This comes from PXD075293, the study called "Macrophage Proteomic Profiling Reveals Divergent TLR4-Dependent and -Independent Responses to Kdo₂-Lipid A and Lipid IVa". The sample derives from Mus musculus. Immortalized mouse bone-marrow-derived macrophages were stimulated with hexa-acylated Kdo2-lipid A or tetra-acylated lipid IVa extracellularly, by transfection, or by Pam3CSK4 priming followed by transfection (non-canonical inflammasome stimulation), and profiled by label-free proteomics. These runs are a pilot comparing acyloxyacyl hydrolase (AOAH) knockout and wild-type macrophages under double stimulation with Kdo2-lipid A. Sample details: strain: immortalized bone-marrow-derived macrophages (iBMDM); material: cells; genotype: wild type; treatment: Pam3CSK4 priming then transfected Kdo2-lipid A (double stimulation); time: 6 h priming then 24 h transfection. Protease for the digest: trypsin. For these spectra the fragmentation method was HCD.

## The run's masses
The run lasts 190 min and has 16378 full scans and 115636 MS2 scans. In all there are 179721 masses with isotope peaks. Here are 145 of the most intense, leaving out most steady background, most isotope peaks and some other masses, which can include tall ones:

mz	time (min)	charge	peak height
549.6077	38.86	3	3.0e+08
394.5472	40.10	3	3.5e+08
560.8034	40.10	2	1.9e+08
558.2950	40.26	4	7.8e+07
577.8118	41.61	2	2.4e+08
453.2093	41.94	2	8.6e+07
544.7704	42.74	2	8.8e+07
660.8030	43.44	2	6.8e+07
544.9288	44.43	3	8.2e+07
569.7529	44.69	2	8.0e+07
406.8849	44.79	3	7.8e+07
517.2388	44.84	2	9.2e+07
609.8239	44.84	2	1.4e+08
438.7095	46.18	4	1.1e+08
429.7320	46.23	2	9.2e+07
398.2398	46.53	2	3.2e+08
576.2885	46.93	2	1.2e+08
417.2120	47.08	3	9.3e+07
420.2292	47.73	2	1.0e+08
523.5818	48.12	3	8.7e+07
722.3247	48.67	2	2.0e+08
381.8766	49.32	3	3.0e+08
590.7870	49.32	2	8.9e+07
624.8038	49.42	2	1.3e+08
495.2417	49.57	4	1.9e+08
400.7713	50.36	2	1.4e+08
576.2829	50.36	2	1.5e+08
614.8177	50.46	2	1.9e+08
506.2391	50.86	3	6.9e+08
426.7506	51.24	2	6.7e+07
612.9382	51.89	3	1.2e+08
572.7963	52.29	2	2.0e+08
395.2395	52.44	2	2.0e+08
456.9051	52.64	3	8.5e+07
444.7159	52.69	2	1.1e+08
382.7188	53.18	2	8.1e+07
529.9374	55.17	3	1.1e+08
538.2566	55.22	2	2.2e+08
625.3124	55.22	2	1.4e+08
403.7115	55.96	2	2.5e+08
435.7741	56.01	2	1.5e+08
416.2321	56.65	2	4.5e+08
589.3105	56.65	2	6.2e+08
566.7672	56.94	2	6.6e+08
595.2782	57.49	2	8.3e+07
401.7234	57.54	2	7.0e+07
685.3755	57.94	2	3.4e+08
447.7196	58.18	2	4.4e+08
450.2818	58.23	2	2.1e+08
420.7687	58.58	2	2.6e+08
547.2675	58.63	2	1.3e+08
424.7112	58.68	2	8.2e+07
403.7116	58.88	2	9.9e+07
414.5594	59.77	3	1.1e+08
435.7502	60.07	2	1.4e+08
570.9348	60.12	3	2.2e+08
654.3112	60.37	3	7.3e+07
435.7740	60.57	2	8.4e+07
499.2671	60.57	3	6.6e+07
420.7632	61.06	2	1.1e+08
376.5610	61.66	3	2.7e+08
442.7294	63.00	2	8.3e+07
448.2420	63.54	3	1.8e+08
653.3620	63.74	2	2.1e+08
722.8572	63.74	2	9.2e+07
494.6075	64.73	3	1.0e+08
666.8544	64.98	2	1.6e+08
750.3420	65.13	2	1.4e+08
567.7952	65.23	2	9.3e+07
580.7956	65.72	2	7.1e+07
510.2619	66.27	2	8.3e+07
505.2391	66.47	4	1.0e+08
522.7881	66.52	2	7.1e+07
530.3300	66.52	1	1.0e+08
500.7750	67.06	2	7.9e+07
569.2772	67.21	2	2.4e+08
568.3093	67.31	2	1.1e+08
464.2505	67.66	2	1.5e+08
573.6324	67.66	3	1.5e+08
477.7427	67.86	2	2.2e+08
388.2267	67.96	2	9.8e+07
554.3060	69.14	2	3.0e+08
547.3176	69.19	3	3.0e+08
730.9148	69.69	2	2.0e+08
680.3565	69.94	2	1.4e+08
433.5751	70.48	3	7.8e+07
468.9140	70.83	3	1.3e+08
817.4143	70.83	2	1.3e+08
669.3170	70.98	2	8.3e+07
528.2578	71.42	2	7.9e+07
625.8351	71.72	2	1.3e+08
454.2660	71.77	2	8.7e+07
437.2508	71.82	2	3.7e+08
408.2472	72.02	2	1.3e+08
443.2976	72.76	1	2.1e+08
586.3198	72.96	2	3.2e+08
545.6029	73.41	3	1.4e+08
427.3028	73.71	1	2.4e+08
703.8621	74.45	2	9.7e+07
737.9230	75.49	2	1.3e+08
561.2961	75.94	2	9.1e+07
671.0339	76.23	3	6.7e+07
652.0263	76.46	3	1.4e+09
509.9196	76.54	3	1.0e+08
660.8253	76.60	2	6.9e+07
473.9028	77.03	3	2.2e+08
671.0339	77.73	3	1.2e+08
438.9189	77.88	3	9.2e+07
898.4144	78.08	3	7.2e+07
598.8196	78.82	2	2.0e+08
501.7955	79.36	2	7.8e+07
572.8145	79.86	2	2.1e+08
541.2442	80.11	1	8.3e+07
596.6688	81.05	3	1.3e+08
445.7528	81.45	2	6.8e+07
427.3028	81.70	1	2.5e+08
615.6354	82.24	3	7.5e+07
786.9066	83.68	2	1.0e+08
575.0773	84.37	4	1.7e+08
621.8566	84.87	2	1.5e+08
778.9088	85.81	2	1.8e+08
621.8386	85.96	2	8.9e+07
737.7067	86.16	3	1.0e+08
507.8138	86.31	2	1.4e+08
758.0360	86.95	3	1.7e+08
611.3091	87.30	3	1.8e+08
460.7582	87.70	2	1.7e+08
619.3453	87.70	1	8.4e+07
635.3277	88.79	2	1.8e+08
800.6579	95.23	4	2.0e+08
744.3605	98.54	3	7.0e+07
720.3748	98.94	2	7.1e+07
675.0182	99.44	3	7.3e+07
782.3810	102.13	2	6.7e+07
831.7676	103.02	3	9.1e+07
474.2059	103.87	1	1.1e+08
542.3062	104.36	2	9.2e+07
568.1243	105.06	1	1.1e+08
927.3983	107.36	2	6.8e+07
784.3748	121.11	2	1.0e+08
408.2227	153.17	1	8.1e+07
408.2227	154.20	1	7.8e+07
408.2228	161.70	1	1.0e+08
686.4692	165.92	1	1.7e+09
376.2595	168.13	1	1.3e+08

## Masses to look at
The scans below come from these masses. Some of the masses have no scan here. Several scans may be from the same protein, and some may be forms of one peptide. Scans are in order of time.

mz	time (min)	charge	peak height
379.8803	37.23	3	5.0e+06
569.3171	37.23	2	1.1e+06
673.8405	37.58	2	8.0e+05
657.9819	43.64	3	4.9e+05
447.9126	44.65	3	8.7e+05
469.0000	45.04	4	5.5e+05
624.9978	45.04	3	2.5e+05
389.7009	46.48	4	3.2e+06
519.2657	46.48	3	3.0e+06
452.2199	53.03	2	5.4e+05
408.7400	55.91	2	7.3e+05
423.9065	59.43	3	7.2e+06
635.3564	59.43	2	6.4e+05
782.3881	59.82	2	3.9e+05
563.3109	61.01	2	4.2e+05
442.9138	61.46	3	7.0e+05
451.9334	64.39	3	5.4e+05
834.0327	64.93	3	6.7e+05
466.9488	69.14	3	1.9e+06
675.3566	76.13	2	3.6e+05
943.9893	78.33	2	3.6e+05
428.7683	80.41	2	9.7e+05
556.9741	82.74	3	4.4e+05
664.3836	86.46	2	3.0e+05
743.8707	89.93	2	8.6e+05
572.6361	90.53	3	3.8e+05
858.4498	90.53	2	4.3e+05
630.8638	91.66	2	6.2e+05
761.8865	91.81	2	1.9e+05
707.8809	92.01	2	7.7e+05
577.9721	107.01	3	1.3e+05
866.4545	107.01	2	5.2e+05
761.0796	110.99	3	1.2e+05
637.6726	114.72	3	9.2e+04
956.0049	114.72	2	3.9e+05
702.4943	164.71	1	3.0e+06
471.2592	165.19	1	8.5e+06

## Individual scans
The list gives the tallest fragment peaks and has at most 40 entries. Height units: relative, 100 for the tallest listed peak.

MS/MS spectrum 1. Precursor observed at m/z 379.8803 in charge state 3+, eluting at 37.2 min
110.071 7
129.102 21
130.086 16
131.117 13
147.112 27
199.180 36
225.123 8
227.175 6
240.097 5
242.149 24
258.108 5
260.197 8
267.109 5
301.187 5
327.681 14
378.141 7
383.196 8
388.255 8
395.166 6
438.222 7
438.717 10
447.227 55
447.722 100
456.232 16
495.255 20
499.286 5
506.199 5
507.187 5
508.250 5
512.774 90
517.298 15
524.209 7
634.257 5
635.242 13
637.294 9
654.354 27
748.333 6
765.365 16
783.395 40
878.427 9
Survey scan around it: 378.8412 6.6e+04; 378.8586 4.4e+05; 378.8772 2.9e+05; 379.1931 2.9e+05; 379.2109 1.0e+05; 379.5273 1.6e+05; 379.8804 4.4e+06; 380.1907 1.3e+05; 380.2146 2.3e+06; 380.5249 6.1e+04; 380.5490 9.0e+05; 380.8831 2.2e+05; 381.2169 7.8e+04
Ion assignments: 110.071: imm. H, 129.102: y1-H2O, 130.086: y1-NH3, 147.112: y1, 199.180: a2, 227.175: b2, 240.097: internal QE-H2O, 242.149: internal LQ, 258.108: internal QE, 260.197: y2, 267.109: internal EH, 327.681: y5++, 383.196: y6-H2O++, 388.255: y3, 395.166: internal QEH, 447.227: y7-H2O++, 447.722: y7-NH3++, 456.232: y7++, 499.286: y4-H2O, 508.250: internal LQEH, 512.774: y8++, 517.298: y4, 524.209: internal QEHE, 654.354: y5, 783.395: y6, 878.427: b7
Call: ILQEHEQIK - 99%
Source protein: Eukaryotic translation initiation factor 3 subunit A (Eif3a, P23116)

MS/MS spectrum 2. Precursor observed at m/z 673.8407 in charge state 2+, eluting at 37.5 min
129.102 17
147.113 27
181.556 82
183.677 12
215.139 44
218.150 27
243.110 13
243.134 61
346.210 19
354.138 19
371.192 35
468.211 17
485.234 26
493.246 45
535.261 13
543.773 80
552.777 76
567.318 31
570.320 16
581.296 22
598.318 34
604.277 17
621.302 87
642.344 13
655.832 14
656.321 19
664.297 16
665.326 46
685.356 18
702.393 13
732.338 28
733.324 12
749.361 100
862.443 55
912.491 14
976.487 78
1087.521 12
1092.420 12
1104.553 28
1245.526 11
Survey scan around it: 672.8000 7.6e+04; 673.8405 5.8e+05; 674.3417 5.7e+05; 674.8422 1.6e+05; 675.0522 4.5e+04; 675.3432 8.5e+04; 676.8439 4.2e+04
Ion assignments: 129.102: y1-H2O, 147.113: y1, 215.139: a2, 218.150: y2, 243.110: internal QN, 243.134: b2, 346.210: y3, 371.192: b3, 468.211: b4-NH3, 485.234: b4, 493.246: y4, 552.777: y9++, 570.320: a5, 581.296: b5-NH3, 598.318: b5, 604.277: y5-NH3, 621.302: y5, 665.326: precursor-NH3++, 732.338: y6-NH3, 749.361: y6, 862.443: y7, 912.491: y8-CH4SO, 976.487: y8, 1087.521: y9-NH3, 1104.553: y9
Call: LEQNLQQM[+15.9949]QAK - 99%
Source protein: Nucleoprotein TPR (Tpr, F6ZDS4)

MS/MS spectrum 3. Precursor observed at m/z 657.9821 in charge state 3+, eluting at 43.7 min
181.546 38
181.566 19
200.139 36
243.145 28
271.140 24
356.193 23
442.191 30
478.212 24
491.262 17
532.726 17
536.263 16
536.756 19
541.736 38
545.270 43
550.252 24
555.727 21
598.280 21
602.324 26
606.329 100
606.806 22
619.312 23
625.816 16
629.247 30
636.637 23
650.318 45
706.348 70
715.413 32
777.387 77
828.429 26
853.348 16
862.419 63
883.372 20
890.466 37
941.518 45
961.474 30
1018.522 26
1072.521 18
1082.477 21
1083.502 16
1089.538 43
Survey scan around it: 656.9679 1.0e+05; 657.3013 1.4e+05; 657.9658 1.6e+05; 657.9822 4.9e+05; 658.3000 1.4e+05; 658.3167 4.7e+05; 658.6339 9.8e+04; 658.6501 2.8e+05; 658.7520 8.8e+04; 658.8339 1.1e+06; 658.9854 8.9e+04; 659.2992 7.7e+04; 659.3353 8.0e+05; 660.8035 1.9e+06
Ion assignments: 442.191: b7++, 491.262: y4, 532.726: b9-H2O++, 541.736: b9++, 598.280: b10++, 619.312: y5, 706.348: y6, 777.387: y7, 883.372: b7, 890.466: y8, 1018.522: y9, 1072.521: y10-NH3, 1082.477: b9
Call: QHLNNM[+15.9949]EAQLASQSTQR - 90%
Source protein: Nucleoprotein TPR (Tpr, F6ZDS4)

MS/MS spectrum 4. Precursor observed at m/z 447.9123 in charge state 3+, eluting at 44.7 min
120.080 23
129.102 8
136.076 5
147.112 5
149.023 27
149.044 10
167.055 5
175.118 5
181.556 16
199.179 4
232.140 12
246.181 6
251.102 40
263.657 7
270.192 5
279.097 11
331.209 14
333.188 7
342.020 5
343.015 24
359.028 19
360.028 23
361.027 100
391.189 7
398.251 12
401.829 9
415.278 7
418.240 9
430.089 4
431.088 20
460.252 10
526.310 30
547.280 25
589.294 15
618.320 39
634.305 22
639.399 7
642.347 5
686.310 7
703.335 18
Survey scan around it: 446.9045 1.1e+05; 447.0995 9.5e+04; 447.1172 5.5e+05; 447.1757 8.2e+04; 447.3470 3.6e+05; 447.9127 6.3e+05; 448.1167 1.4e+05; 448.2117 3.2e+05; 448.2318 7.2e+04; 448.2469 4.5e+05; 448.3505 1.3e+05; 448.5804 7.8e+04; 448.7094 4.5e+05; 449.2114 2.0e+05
Ion assignments: 175.118: y1, 232.140: y2, 263.657: b4++, 270.192: b2, 331.209: y3, 398.251: b3, 460.252: y4, 526.310: b4, 547.280: b9-NH3++, 589.294: y5, 639.399: b5, 686.310: y6-NH3, 703.335: y6
Call: RIQQLNEEVGR - 99%
Source protein: Nucleoprotein TPR (Tpr, F6ZDS4)

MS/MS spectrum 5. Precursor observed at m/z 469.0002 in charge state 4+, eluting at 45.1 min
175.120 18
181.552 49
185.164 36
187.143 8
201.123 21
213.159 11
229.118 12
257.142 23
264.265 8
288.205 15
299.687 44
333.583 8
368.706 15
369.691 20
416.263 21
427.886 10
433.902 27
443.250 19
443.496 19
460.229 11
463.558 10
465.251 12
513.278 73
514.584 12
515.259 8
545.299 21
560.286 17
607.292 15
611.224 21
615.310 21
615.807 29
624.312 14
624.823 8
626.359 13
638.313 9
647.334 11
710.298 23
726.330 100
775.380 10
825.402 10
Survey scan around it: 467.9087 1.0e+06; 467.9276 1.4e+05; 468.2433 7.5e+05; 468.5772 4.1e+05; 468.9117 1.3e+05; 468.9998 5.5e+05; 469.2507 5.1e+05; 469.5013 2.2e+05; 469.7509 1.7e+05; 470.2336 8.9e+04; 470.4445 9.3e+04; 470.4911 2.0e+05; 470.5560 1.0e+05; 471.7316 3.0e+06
Ion assignments: 175.120: y1, 257.142: b4++, 288.205: y2, 368.706: b6-H2O++, 369.691: y12++++, 416.263: y3, 513.278: b4, 545.299: y4, 560.286: y9++, 615.310: y10-H2O++, 615.807: y10-NH3++, 624.312: y10++, 626.359: b5, 775.380: y6
Call: LRQDLQDKTTEEQLR - 99%
Source protein: Nucleoprotein TPR (Tpr, F6ZDS4)

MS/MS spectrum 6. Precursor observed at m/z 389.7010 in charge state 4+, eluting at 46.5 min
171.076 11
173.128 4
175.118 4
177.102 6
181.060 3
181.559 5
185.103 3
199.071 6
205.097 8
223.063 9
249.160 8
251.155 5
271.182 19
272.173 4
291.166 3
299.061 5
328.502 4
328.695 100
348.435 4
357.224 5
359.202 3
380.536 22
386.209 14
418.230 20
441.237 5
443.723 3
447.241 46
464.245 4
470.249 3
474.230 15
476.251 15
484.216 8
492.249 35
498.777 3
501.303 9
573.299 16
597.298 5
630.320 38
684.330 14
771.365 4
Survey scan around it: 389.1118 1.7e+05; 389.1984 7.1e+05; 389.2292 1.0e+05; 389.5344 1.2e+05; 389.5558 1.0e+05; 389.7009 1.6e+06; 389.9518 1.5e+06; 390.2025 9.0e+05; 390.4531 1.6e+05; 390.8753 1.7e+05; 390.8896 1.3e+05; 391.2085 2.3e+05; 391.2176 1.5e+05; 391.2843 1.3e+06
Ion assignments: 175.118: y1, 199.071: b2-H2O, 271.182: y4++, 272.173: y2, 328.502: y8+++, 328.695: y5++, 357.224: internal SLR, 380.536: y9+++, 386.209: y6++, 418.230: y10+++, 443.723: y7++, 447.241: y11+++, 476.251: y12+++, 484.216: internal RPDD, 492.249: y8++, 573.299: b5
Call: ESSLRPDDDRIPR - 99%
Source protein: Eukaryotic translation initiation factor 3 subunit A (Eif3a, P23116)

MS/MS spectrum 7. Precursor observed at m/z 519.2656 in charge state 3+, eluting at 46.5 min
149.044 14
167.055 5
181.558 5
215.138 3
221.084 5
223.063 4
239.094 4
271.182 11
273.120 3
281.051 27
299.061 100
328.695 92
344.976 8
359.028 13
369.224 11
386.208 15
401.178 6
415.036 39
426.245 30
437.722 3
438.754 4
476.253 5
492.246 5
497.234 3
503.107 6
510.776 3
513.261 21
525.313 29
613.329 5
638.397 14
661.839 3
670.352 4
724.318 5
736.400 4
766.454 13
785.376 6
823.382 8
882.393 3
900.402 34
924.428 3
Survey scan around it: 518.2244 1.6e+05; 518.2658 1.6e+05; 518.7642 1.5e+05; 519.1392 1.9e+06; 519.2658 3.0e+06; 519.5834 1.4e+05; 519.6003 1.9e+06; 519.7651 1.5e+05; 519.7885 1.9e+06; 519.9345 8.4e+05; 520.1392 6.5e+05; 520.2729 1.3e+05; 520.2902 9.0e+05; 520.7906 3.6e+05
Same neutral mass as scan 6, at another charge and at about the same time. The peaks in common include scan 6's y4++, y5++, y6++, y8++ and y12+++.
Ion assignments: 271.182: y4++, 328.695: y5++, 386.208: y6++, 476.253: y12+++, 492.246: y8++, 513.261: precursor-H2O+++, 661.839: y11-NH3++, 670.352: b6, 785.376: b7, 882.393: b8-H2O, 900.402: b8
Call: ESSLRPDDDRIPR - 90%
Source protein: Eukaryotic translation initiation factor 3 subunit A (Eif3a, P23116)
Further peaks fit a co-eluting peptide: SGQQIVGPPR/2 at m/z 519.79, with 273.120: b3, 369.224: y3, 401.178: b4, 426.245: y4, 525.313: y5, 613.329: b6, 638.397: y6, 766.454: y7

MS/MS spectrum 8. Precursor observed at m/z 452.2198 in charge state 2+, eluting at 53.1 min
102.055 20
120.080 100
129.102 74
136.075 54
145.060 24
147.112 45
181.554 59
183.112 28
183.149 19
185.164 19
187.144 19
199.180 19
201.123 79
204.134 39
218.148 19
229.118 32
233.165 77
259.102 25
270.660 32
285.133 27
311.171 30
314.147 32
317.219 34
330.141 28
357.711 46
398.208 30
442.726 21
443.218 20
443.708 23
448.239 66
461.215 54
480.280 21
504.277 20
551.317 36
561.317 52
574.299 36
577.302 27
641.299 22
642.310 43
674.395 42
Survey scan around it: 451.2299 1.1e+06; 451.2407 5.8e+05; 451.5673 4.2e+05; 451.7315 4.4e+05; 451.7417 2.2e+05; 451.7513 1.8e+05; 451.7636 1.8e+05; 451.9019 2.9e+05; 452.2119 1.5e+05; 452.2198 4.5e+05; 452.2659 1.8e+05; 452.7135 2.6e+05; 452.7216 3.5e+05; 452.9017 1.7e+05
Ion assignments: 120.080: imm. F, 145.060: b2, 259.102: b3, 314.147: y3, 330.141: b4, 443.218: b5, 443.708: precursor-NH3++, 461.215: y4, 574.299: y5
Call: SGNALFHAS - 98%
Source protein: Eukaryotic translation initiation factor 3 subunit A (Eif3a, P23116)

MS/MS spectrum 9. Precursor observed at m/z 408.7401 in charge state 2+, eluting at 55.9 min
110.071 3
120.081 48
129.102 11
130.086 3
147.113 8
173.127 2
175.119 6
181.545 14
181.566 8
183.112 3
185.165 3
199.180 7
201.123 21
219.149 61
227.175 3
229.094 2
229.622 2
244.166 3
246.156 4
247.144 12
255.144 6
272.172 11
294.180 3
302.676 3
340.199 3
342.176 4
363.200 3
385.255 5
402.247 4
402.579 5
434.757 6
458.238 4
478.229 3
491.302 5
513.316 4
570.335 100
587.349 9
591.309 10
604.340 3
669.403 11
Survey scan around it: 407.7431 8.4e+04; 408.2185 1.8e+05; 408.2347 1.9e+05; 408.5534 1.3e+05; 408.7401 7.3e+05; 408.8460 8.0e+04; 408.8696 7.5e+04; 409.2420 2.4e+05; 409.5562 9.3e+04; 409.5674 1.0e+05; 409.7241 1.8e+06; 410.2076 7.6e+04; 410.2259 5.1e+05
Ion assignments: 120.081: imm. F, 175.119: y1, 219.149: a2, 247.144: b2, 255.144: y2-NH3, 272.172: y2, 385.255: y3, 513.316: y4, 570.335: y5, 669.403: y6
Call: FVGQIPR - 99%
Source protein: CUGBP Elav-like family member 2 (Celf2, Q9Z0H4) (or a close relative)

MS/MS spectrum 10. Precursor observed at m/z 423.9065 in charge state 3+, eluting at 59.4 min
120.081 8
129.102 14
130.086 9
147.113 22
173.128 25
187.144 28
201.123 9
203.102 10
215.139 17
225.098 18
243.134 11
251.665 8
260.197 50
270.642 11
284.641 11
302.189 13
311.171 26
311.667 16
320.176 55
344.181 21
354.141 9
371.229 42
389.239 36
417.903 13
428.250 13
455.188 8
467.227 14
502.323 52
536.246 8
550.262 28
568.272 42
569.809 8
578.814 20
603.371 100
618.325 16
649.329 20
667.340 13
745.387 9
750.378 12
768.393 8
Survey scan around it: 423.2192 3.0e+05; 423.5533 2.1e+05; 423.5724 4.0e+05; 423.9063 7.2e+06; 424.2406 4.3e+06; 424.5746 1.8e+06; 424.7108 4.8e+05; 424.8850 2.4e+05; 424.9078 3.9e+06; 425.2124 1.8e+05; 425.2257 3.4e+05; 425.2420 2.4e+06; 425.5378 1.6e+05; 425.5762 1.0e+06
Ion assignments: 129.102: y1-H2O, 130.086: y1-NH3, 147.113: y1, 173.128: a2, 187.144: internal TI-CO, 201.123: b2, 215.139: internal TI, 225.098: internal SH, 243.134: internal IE, 251.665: y4++, 260.197: y2, 284.641: b5++, 302.189: y5++, 344.181: internal TIE, 354.141: internal SHE, 371.229: y3-H2O, 389.239: y3, 417.903: precursor-H2O+++, 455.188: internal SHET, 467.227: b4, 502.323: y4, 550.262: b5-H2O, 568.272: b5, 569.809: y10-H2O++, 578.814: y10++, 603.371: y5, 649.329: b6-H2O, 667.340: b6, 750.378: b7-H2O, 768.393: b7
Call: LSHETVTIELK - 99%
Source protein: Small nuclear ribonucleoprotein Sm D1 (Snrpd1, P62315)

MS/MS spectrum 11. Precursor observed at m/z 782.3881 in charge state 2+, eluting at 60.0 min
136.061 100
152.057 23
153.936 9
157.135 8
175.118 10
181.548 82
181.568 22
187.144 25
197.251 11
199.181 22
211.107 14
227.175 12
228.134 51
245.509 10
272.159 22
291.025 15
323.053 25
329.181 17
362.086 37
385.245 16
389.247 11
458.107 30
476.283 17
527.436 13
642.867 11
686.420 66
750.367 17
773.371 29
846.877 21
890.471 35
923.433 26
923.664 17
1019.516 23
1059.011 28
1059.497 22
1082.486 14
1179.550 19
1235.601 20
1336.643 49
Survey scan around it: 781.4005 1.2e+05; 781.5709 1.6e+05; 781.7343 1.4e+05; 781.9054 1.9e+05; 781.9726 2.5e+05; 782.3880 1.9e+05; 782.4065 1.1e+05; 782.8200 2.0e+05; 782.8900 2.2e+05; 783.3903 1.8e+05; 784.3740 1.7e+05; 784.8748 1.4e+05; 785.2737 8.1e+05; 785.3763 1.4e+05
Ion assignments: 175.118: y1, 211.107: b2-NH3, 228.134: b2, 329.181: b3, 389.247: y3, 476.283: y4, 686.420: y6, 773.371: precursor-H2O++, 890.471: y8, 1019.516: y9, 1235.601: y11, 1336.643: y12
Call: VQTSEEGM[+15.9949]PLSTIR - 99%
Source protein: Cyclin-dependent kinase 6 (Cdk6, Q64261)

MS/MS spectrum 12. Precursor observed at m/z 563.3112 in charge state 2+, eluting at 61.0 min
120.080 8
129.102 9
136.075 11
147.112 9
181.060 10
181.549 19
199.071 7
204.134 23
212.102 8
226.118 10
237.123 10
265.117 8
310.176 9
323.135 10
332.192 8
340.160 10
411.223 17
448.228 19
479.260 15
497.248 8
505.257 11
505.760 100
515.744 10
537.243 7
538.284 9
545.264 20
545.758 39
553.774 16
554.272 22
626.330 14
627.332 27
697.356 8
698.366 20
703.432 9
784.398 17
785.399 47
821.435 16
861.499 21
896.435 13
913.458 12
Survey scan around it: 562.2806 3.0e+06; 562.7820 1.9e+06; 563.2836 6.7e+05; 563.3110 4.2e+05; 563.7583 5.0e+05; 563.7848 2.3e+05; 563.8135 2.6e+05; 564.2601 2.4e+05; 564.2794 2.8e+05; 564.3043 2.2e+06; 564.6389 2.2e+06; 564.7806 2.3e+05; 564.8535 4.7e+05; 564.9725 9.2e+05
Ion assignments: 129.102: y1-H2O, 136.075: imm. Y, 147.112: y1, 237.123: a2, 265.117: b2, 703.432: y7, 861.499: y9
Call: YTSAGVSITVK - 55%
Source protein: High affinity immunoglobulin gamma Fc receptor I (Fcgr1, P26151), if the peptide is right

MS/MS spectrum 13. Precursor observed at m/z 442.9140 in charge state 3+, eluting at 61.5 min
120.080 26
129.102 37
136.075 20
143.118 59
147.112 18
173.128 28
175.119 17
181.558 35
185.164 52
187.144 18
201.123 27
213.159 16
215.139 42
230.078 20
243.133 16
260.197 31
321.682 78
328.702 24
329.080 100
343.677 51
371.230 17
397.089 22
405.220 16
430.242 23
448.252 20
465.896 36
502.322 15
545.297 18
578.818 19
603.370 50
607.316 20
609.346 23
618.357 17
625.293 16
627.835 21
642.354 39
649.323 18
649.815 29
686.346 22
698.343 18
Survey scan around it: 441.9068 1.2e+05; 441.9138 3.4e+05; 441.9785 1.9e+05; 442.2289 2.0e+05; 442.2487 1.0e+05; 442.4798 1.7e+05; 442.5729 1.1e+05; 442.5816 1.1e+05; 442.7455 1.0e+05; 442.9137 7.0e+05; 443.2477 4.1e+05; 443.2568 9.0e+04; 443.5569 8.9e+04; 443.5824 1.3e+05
Ion assignments: 129.102: y1-H2O, 147.112: y1, 173.128: a2, 201.123: b2, 260.197: y2, 371.230: y3-H2O, 405.220: y10+++, 502.322: y4, 603.370: y5, 607.316: y10++, 625.293: b5
Call: LSH[+57.0215]ETVTIELK - 30%; [+57.0215]-LSHETVTIELK - 25%; LSHE[+57.0215]TVTIELK - 15%
Same sequence; the site is what is uncertain.
Source protein: Small nuclear ribonucleoprotein Sm D1 (Snrpd1, P62315), if the peptide is right

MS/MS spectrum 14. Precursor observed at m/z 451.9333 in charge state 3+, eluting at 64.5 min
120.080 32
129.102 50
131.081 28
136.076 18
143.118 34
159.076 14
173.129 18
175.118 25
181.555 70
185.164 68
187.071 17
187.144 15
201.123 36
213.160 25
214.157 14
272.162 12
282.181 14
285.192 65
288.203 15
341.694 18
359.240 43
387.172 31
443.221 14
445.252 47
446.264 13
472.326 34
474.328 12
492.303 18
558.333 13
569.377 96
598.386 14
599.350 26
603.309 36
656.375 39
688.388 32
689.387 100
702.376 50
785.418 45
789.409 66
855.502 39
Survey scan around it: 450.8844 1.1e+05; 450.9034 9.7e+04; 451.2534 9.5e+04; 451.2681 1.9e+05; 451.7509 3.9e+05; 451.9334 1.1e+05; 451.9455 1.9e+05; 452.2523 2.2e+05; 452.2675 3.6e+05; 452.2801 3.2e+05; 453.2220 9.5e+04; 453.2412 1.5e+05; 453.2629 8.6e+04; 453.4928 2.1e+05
Ion assignments: 120.080: b2-NH3++, 175.118: y1, 282.181: internal PLA, 285.192: y5++, 288.203: y2, 359.240: y3, 446.264: precursor-NH3+++, 472.326: y4, 569.377: y5, 599.350: b5, 656.375: b6, 785.418: b7
Call: RVLTEGEPLALR - 99%
Source protein: High affinity immunoglobulin gamma Fc receptor I (Fcgr1, P26151)

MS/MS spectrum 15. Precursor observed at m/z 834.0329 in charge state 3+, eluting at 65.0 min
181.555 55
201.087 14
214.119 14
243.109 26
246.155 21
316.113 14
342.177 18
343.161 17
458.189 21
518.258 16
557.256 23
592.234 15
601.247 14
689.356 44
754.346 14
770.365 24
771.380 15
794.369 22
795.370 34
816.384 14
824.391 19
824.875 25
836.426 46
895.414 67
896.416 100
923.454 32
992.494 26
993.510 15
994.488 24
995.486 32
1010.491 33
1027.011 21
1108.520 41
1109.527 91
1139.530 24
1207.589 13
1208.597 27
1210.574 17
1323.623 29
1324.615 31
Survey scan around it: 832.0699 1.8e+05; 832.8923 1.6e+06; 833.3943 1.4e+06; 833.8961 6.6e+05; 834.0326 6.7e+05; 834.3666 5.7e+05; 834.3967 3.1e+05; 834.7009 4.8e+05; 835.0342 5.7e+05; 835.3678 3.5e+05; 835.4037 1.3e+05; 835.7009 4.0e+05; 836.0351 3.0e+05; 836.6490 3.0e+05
Ion assignments: 246.155: y2, 689.356: y6, 836.426: y7, 923.454: y8, 1010.491: y9, 1139.530: y10, 1210.574: y11
Call: AADSQNSGEGNTSAAESSFSQEVAR - 90%
Source protein: Nucleoprotein TPR (Tpr, F6ZDS4)
Further peaks fit a co-eluting peptide: AAAEDVNVTFEDQQK/2 at m/z 832.89, with 214.119: b3, 343.161: b4, 458.189: b5, 518.258: y4, 557.256: b6, 770.365: b8, 794.369: y6, 895.414: y7, 994.488: y8, 1108.520: y9, 1207.589: y10

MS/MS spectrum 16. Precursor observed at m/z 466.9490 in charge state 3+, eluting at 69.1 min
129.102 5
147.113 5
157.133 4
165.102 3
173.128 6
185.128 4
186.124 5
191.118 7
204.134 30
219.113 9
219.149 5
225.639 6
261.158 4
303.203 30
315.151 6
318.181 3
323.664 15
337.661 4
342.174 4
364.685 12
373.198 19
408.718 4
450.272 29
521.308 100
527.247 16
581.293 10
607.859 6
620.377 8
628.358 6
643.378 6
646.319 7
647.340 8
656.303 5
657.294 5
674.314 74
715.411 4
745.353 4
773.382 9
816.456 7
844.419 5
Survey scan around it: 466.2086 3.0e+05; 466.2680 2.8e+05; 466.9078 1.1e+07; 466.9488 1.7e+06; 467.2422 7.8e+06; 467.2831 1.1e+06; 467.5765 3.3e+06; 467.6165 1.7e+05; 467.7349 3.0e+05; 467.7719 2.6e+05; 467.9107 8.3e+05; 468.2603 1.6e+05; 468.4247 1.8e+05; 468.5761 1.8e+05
Ion assignments: 129.102: y1-H2O, 147.113: y1, 157.133: a2, 185.128: b2, 607.859: y11++, 643.378: y12++, 715.411: y6, 816.456: y7
Call: IAATILTSPDLRK - 90%
Source protein: Aspartate aminotransferase, mitochondrial (Got2, P05202)

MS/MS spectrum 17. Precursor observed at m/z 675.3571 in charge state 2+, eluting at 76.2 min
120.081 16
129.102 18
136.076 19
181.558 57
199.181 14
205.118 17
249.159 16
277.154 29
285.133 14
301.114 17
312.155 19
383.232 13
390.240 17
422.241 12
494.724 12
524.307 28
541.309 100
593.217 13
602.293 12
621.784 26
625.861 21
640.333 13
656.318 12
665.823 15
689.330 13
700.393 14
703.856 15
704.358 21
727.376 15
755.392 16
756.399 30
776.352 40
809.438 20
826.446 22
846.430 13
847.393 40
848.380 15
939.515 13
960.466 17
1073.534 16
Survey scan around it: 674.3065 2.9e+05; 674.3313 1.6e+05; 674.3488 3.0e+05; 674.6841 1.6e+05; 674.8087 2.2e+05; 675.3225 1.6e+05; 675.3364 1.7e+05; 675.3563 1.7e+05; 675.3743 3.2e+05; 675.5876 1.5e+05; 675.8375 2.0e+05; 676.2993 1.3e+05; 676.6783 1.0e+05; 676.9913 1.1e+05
Ion assignments: 136.076: imm. Y, 249.159: a2, 277.154: b2, 390.240: b3, 602.293: y5, 689.330: y6, 776.352: y7, 847.393: y8, 960.466: y9
Call: YLLLASSPQDSR - 99%
Source protein: TBC1 domain family member 17 (Tbc1d17, Q8BYH7)

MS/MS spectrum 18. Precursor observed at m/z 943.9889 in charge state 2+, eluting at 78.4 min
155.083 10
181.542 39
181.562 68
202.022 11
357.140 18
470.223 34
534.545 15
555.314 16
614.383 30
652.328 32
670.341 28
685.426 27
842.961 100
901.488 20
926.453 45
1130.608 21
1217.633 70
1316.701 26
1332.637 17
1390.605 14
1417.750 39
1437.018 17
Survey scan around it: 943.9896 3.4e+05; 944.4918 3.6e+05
Ion assignments: 155.083: internal PG, 357.140: b4, 470.223: b5, 555.314: internal PGITVS, 614.383: y6, 652.328: b7-H2O, 670.341: b7, 685.426: y7, 842.961: y17++, 901.488: y9, 1130.608: y11, 1217.633: y12, 1316.701: y13, 1417.750: y14
Call: SDPGITVSTQTDAPGLTVK - 99%
Source protein: MORC family CW-type zinc finger protein 3 (Morc3, F7BJB9)

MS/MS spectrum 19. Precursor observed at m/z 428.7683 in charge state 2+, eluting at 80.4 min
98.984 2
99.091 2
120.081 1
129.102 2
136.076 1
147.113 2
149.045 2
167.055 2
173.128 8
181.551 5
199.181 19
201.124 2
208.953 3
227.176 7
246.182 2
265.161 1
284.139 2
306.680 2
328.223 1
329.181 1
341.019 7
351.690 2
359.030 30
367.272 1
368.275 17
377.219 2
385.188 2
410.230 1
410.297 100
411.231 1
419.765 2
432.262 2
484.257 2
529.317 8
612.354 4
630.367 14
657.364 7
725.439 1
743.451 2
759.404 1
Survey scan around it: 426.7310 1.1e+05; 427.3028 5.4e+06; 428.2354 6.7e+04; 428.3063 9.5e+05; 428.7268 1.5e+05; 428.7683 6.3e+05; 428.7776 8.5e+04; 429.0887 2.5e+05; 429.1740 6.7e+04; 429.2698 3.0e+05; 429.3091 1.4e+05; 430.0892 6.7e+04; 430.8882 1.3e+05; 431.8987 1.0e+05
Ion assignments: 129.102: y1-H2O, 147.113: y1, 199.181: a2, 227.176: b2, 246.182: y2, 265.161: y4++, 306.680: y5-H2O++, 328.223: b3, 385.188: internal TPW, 419.765: precursor-H2O++, 432.262: y3, 484.257: internal TPWV, 529.317: y4, 612.354: y5-H2O, 630.367: y5, 725.439: y6-H2O, 743.451: y6
Call: LLTPWVK - 99%
Source protein: Eukaryotic translation initiation factor 3 subunit A (Eif3a, P23116)

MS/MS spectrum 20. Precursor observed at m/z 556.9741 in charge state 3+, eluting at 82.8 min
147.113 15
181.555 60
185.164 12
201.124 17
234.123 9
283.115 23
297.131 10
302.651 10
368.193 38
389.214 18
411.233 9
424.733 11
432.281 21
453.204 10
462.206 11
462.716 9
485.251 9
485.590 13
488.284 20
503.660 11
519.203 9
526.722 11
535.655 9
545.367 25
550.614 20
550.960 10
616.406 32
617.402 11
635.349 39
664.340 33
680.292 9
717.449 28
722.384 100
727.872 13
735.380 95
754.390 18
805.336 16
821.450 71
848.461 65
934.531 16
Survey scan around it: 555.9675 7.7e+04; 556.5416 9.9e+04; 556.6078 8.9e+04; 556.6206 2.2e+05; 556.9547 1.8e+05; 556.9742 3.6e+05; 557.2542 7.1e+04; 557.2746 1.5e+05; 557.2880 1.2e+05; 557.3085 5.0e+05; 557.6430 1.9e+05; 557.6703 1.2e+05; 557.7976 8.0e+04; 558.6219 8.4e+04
Ion assignments: 147.113: y1, 368.193: b7++, 389.214: y3, 411.233: y7++, 424.733: b8++, 488.284: y4, 550.960: precursor-H2O+++, 635.349: y5, 664.340: b6, 722.384: y6, 735.380: b7, 821.450: y7, 848.461: b8, 934.531: y8
Call: VHAVQEAIVSFVNQK - 99%
Source protein: Gamma-parvin (Parvg, Q9ERD8)

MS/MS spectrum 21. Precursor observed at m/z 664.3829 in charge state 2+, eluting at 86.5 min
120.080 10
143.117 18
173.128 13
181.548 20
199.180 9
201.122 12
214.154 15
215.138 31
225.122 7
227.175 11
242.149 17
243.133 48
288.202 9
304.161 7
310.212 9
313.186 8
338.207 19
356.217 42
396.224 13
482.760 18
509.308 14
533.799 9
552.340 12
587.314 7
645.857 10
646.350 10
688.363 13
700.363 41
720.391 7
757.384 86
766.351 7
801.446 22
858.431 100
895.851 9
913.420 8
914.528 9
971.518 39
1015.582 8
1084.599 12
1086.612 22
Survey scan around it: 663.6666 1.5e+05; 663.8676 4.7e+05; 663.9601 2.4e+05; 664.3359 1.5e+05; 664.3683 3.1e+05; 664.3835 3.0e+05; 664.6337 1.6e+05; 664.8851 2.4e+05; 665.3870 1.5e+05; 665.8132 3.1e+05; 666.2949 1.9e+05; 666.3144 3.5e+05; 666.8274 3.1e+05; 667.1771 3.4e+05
Ion assignments: 143.117: a1, 214.154: a2, 242.149: b2, 288.202: y2, 313.186: b3, 396.224: b4-H2O, 509.308: b5-H2O, 587.314: y5, 688.363: y6, 801.446: y7, 914.528: y8, 1015.582: y9, 1086.612: y10
Call: [+57.0215]-IAATILTSPDLR - 65%
Source protein: Aspartate aminotransferase, mitochondrial (Got2, P05202), if the peptide is right

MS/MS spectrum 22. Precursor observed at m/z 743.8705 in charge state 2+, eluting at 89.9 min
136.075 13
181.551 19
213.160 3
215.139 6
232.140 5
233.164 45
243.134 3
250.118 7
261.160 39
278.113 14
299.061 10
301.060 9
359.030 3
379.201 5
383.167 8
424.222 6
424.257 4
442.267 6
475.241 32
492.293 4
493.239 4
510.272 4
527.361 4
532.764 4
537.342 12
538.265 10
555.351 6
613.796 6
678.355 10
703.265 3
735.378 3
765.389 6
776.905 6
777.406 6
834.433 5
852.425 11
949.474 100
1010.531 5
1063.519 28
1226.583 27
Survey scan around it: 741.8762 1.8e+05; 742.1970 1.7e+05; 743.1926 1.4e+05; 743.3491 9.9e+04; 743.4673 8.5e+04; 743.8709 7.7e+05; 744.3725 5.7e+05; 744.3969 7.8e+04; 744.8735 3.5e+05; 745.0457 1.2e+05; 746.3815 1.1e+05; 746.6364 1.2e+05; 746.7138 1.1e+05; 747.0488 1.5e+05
Ion assignments: 136.075: imm. Y, 232.140: y2, 233.164: a2, 250.118: internal YN-CO, 261.160: b2, 278.113: internal YN, 424.222: b3, 475.241: y9++, 492.293: y4, 510.272: a4, 538.265: b4, 613.796: y11++, 678.355: y6, 765.389: y7, 852.425: y8, 949.474: y9, 1063.519: y10, 1226.583: y11
Call: FIYNPSSGEFLGR - 99%
Source protein: Sodium/potassium-transporting ATPase subunit beta-3 (Atp1b3, P97370)

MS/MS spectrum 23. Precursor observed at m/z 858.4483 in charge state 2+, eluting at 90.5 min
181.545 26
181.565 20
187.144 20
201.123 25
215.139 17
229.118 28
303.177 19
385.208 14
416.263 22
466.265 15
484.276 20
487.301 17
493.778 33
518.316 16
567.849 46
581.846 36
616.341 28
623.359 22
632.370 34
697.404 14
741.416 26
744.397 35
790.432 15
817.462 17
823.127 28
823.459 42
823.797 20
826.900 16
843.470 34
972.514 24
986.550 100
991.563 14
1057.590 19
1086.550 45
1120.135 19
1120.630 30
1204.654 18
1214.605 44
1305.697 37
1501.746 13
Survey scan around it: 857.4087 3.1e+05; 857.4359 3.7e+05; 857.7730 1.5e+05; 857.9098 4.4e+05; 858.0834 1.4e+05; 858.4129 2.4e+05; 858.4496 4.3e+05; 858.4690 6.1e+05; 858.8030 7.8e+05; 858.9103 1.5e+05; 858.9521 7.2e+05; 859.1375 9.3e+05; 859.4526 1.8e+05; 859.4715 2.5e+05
Ion assignments: 187.144: a2, 215.139: b2, 303.177: y2, 385.208: b4-H2O, 416.263: y3, 484.276: b5-H2O, 487.301: y4, 616.341: y5, 744.397: b7, 843.470: y7, 972.514: b9, 1086.550: y9, 1214.605: y10, 1501.746: y13
Call: TLSTVQNEVQEALQR - 99%
Source protein: Nucleoprotein TPR (Tpr, F6ZDS4)

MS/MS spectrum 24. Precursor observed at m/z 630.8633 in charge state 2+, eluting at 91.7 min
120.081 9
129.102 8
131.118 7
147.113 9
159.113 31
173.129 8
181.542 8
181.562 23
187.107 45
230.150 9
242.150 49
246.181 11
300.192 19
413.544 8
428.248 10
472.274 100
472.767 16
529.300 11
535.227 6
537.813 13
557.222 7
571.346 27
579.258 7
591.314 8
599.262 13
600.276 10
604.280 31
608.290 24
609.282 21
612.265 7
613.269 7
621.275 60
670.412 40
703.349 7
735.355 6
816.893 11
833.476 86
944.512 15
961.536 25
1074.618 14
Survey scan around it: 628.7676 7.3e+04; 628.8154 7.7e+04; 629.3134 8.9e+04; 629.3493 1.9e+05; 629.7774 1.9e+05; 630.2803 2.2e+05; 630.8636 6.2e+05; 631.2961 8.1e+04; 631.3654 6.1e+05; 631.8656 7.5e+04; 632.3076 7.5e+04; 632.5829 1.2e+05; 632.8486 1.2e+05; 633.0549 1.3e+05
Ion assignments: 129.102: y1-H2O, 147.113: y1, 159.113: a2, 187.107: b2, 242.150: internal LQ, 246.181: y2, 300.192: b3, 428.248: b4, 472.274: y4, 529.300: y9-NH3++, 537.813: y9++, 571.346: y5, 591.314: b5, 670.412: y6, 833.476: y7, 944.512: y8-NH3, 961.536: y8, 1074.618: y9
Call: SVLQYVVPEVK - 99%
Source protein: Eukaryotic translation initiation factor 3 subunit A (Eif3a, P23116)

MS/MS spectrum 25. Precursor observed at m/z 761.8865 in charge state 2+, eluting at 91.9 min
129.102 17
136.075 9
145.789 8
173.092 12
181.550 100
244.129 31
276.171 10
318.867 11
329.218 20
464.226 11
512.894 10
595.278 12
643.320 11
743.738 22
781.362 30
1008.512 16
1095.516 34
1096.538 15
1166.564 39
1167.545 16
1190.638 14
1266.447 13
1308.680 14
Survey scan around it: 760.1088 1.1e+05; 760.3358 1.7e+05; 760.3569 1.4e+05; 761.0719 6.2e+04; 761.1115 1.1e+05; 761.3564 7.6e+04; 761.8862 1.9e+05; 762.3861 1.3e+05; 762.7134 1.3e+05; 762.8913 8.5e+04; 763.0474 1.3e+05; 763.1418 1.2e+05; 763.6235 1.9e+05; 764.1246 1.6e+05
Ion assignments: 136.075: imm. Y, 173.092: b2, 244.129: b3, 595.278: y5, 781.362: y6, 1095.516: y9, 1166.564: y10
Call: TAAIASNIWAAYDR - 90%
Source protein: Ragulator complex protein LAMTOR2 (Lamtor2, Q9JHS3)

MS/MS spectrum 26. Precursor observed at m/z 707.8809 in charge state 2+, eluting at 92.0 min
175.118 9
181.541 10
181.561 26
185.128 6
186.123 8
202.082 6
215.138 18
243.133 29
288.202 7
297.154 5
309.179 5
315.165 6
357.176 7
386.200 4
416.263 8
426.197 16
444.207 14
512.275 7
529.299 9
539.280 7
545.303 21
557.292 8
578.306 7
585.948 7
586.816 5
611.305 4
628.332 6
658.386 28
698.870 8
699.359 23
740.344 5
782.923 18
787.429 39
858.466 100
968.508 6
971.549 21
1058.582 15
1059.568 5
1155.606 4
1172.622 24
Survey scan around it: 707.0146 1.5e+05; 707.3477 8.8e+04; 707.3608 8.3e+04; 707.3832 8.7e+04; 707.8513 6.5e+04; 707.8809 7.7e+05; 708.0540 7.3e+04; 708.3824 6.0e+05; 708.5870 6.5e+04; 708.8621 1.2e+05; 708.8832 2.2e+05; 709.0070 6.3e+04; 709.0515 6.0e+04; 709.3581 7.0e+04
Ion assignments: 175.118: y1, 185.128: internal LA, 202.082: internal NS, 215.138: a2, 243.133: b2, 288.202: y2, 297.154: internal NSL-H2O, 315.165: internal NSL, 357.176: b3, 386.200: internal NSLA, 416.263: y3, 426.197: b4-H2O, 444.207: b4, 529.299: a5, 539.280: b5-H2O, 545.303: y4, 557.292: b5, 578.306: y10-NH3++, 586.816: y10++, 611.305: b6-NH3, 628.332: b6, 658.386: y5, 698.870: precursor-H2O++, 699.359: precursor-NH3++, 740.344: b7-NH3, 787.429: y6, 858.466: y7, 971.549: y8, 1058.582: y9, 1155.606: y10-NH3, 1172.622: y10
Call: LENSLAELEQLR - 99%
Source protein: Nucleoprotein TPR (Tpr, F6ZDS4)

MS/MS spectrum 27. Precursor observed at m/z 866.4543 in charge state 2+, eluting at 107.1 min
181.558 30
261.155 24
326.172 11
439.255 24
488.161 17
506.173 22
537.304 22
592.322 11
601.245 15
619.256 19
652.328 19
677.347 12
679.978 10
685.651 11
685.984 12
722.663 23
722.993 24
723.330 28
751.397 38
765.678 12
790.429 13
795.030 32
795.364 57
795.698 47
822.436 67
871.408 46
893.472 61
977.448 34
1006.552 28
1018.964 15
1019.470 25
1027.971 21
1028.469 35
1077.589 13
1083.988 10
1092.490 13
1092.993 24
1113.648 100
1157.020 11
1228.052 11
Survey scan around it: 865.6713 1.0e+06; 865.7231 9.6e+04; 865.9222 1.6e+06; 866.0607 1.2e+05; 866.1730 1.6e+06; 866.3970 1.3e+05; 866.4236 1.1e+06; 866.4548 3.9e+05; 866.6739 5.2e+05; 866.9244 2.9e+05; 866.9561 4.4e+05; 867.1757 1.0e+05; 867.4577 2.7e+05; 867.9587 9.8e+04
Ion assignments: 488.161: b5-H2O, 506.173: b5, 601.245: b6-H2O, 619.256: b6, 677.347: y6, 790.429: y7, 1113.648: y10
Call: SDTSDIPLLLSQVESK - 90%
Source protein: Protein FAM98B (Fam98b, Q80VD1)

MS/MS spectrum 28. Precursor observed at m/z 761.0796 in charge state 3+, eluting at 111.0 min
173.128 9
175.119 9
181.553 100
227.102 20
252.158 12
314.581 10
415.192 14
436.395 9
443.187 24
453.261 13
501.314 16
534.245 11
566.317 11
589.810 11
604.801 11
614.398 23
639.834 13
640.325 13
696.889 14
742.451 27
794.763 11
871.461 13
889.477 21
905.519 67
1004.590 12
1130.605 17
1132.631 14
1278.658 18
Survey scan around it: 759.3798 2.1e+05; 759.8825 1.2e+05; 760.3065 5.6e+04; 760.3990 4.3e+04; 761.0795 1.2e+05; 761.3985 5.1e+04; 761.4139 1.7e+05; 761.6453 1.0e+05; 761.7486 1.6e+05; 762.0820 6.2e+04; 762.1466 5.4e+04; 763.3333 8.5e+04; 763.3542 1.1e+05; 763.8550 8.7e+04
Ion assignments: 175.119: y1, 227.102: internal EP, 453.261: y7++, 501.314: y4, 614.398: y5, 639.834: y11-NH3++, 696.889: y12++, 742.451: y6, 871.461: b7-H2O, 889.477: b7, 905.519: y7, 1004.590: y8, 1132.631: y10
Call: ELKELFEPYGAVYQINVLR - 90%
Source protein: CUGBP Elav-like family member 2 (Celf2, Q9Z0H4)

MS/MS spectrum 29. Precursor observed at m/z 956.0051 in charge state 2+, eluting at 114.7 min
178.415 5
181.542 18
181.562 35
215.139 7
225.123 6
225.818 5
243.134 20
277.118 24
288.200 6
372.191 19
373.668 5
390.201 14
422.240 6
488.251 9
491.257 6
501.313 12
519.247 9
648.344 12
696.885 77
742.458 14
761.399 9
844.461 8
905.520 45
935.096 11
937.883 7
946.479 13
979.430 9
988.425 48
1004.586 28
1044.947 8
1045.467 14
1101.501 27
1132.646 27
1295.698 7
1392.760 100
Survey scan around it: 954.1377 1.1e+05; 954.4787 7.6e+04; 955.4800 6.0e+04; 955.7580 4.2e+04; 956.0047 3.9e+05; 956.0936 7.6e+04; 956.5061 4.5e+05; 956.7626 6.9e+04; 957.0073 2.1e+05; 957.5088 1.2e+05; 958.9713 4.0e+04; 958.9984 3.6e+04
Compared with scan 28, the neutral mass is about 370.22 Da lighter. The peaks in common include that scan's y4, y6, y7, y8, y10 and y12++. Shifted by that mass: scan 28's b7 to 519.247 (b4 here).
Ion assignments: 215.139: a2, 225.123: b2-H2O, 243.134: b2, 277.118: internal FE, 288.200: y2, 372.191: b3-H2O, 390.201: b3, 488.251: internal PYGAV, 501.313: y4, 519.247: b4, 696.885: y12++, 742.458: y6, 761.399: y13++, 905.520: y7, 1004.586: y8, 1132.646: y10, 1295.698: y11, 1392.760: y12
Call: ELFEPYGAVYQINVLR - 99%
Source protein: CUGBP Elav-like family member 2 (Celf2, Q9Z0H4)

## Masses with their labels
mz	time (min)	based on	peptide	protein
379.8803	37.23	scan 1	ILQEHEQIK	Eif3a
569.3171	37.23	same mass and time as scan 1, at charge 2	ILQEHEQIK	Eif3a
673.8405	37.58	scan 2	LEQNLQQM[+15.9949]QAK	Tpr
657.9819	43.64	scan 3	QHLNNM[+15.9949]EAQLASQSTQR	Tpr
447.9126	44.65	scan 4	RIQQLNEEVGR	Tpr
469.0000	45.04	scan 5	LRQDLQDKTTEEQLR	Tpr
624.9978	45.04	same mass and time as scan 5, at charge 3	LRQDLQDKTTEEQLR	Tpr
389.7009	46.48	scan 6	ESSLRPDDDRIPR	Eif3a
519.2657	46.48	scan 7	ESSLRPDDDRIPR	Eif3a
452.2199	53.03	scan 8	SGNALFHAS	Eif3a
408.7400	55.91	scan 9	FVGQIPR	Celf2 (or a close relative)
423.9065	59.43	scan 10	LSHETVTIELK	Snrpd1
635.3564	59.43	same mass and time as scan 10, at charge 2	LSHETVTIELK	Snrpd1
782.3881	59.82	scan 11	VQTSEEGM[+15.9949]PLSTIR	Cdk6
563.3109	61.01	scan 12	YTSAGVSITVK (uncertain)	Fcgr1, if the peptide is right
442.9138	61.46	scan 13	LSH[+57.0215]ETVTIELK (only a guess)	Snrpd1, if the peptide is right
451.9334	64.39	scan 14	RVLTEGEPLALR	Fcgr1
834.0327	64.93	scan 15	AADSQNSGEGNTSAAESSFSQEVAR	Tpr
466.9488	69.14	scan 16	IAATILTSPDLRK	Got2
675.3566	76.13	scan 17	YLLLASSPQDSR	Tbc1d17
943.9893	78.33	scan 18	SDPGITVSTQTDAPGLTVK	Morc3
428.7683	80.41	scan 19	LLTPWVK	Eif3a
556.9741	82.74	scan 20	VHAVQEAIVSFVNQK	Parvg
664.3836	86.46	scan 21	[+57.0215]-IAATILTSPDLR (uncertain)	Got2, if the peptide is right
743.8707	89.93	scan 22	FIYNPSSGEFLGR	Atp1b3
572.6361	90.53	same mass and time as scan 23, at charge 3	TLSTVQNEVQEALQR	Tpr
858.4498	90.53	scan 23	TLSTVQNEVQEALQR	Tpr
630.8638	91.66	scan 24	SVLQYVVPEVK	Eif3a
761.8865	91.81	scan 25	TAAIASNIWAAYDR	Lamtor2
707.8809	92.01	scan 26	LENSLAELEQLR	Tpr
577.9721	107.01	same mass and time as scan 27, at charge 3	SDTSDIPLLLSQVESK	Fam98b
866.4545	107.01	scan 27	SDTSDIPLLLSQVESK	Fam98b
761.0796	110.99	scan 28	ELKELFEPYGAVYQINVLR	Celf2
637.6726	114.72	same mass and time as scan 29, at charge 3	ELFEPYGAVYQINVLR	Celf2
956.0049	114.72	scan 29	ELFEPYGAVYQINVLR	Celf2
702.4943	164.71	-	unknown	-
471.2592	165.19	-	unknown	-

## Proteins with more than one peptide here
- Scans 1, 6, 7, 8, 19 and 24: 5 peptides of Eukaryotic translation initiation factor 3 subunit A (Eif3a, P23116). These scans cover residues 145-151, 286-294, 378-388, 624-632 and 947-959 of its 1344 residues.
- Scans 2, 3, 4, 5, 15, 23 and 26: 7 peptides of Nucleoprotein TPR (Tpr, F6ZDS4). These scans cover residues 657-668, 980-996, 1113-1127, 1360-1370, 1441-1451, 1602-1616 and 2099-2123 of its 2431 residues.
- Scans 9, 28 and 29: 3 peptides of CUGBP Elav-like family member 2 (Celf2, Q9Z0H4). These scans cover residues 43-49 and 55-73 of its 508 residues. 1 of the peptides could also come from a close relative.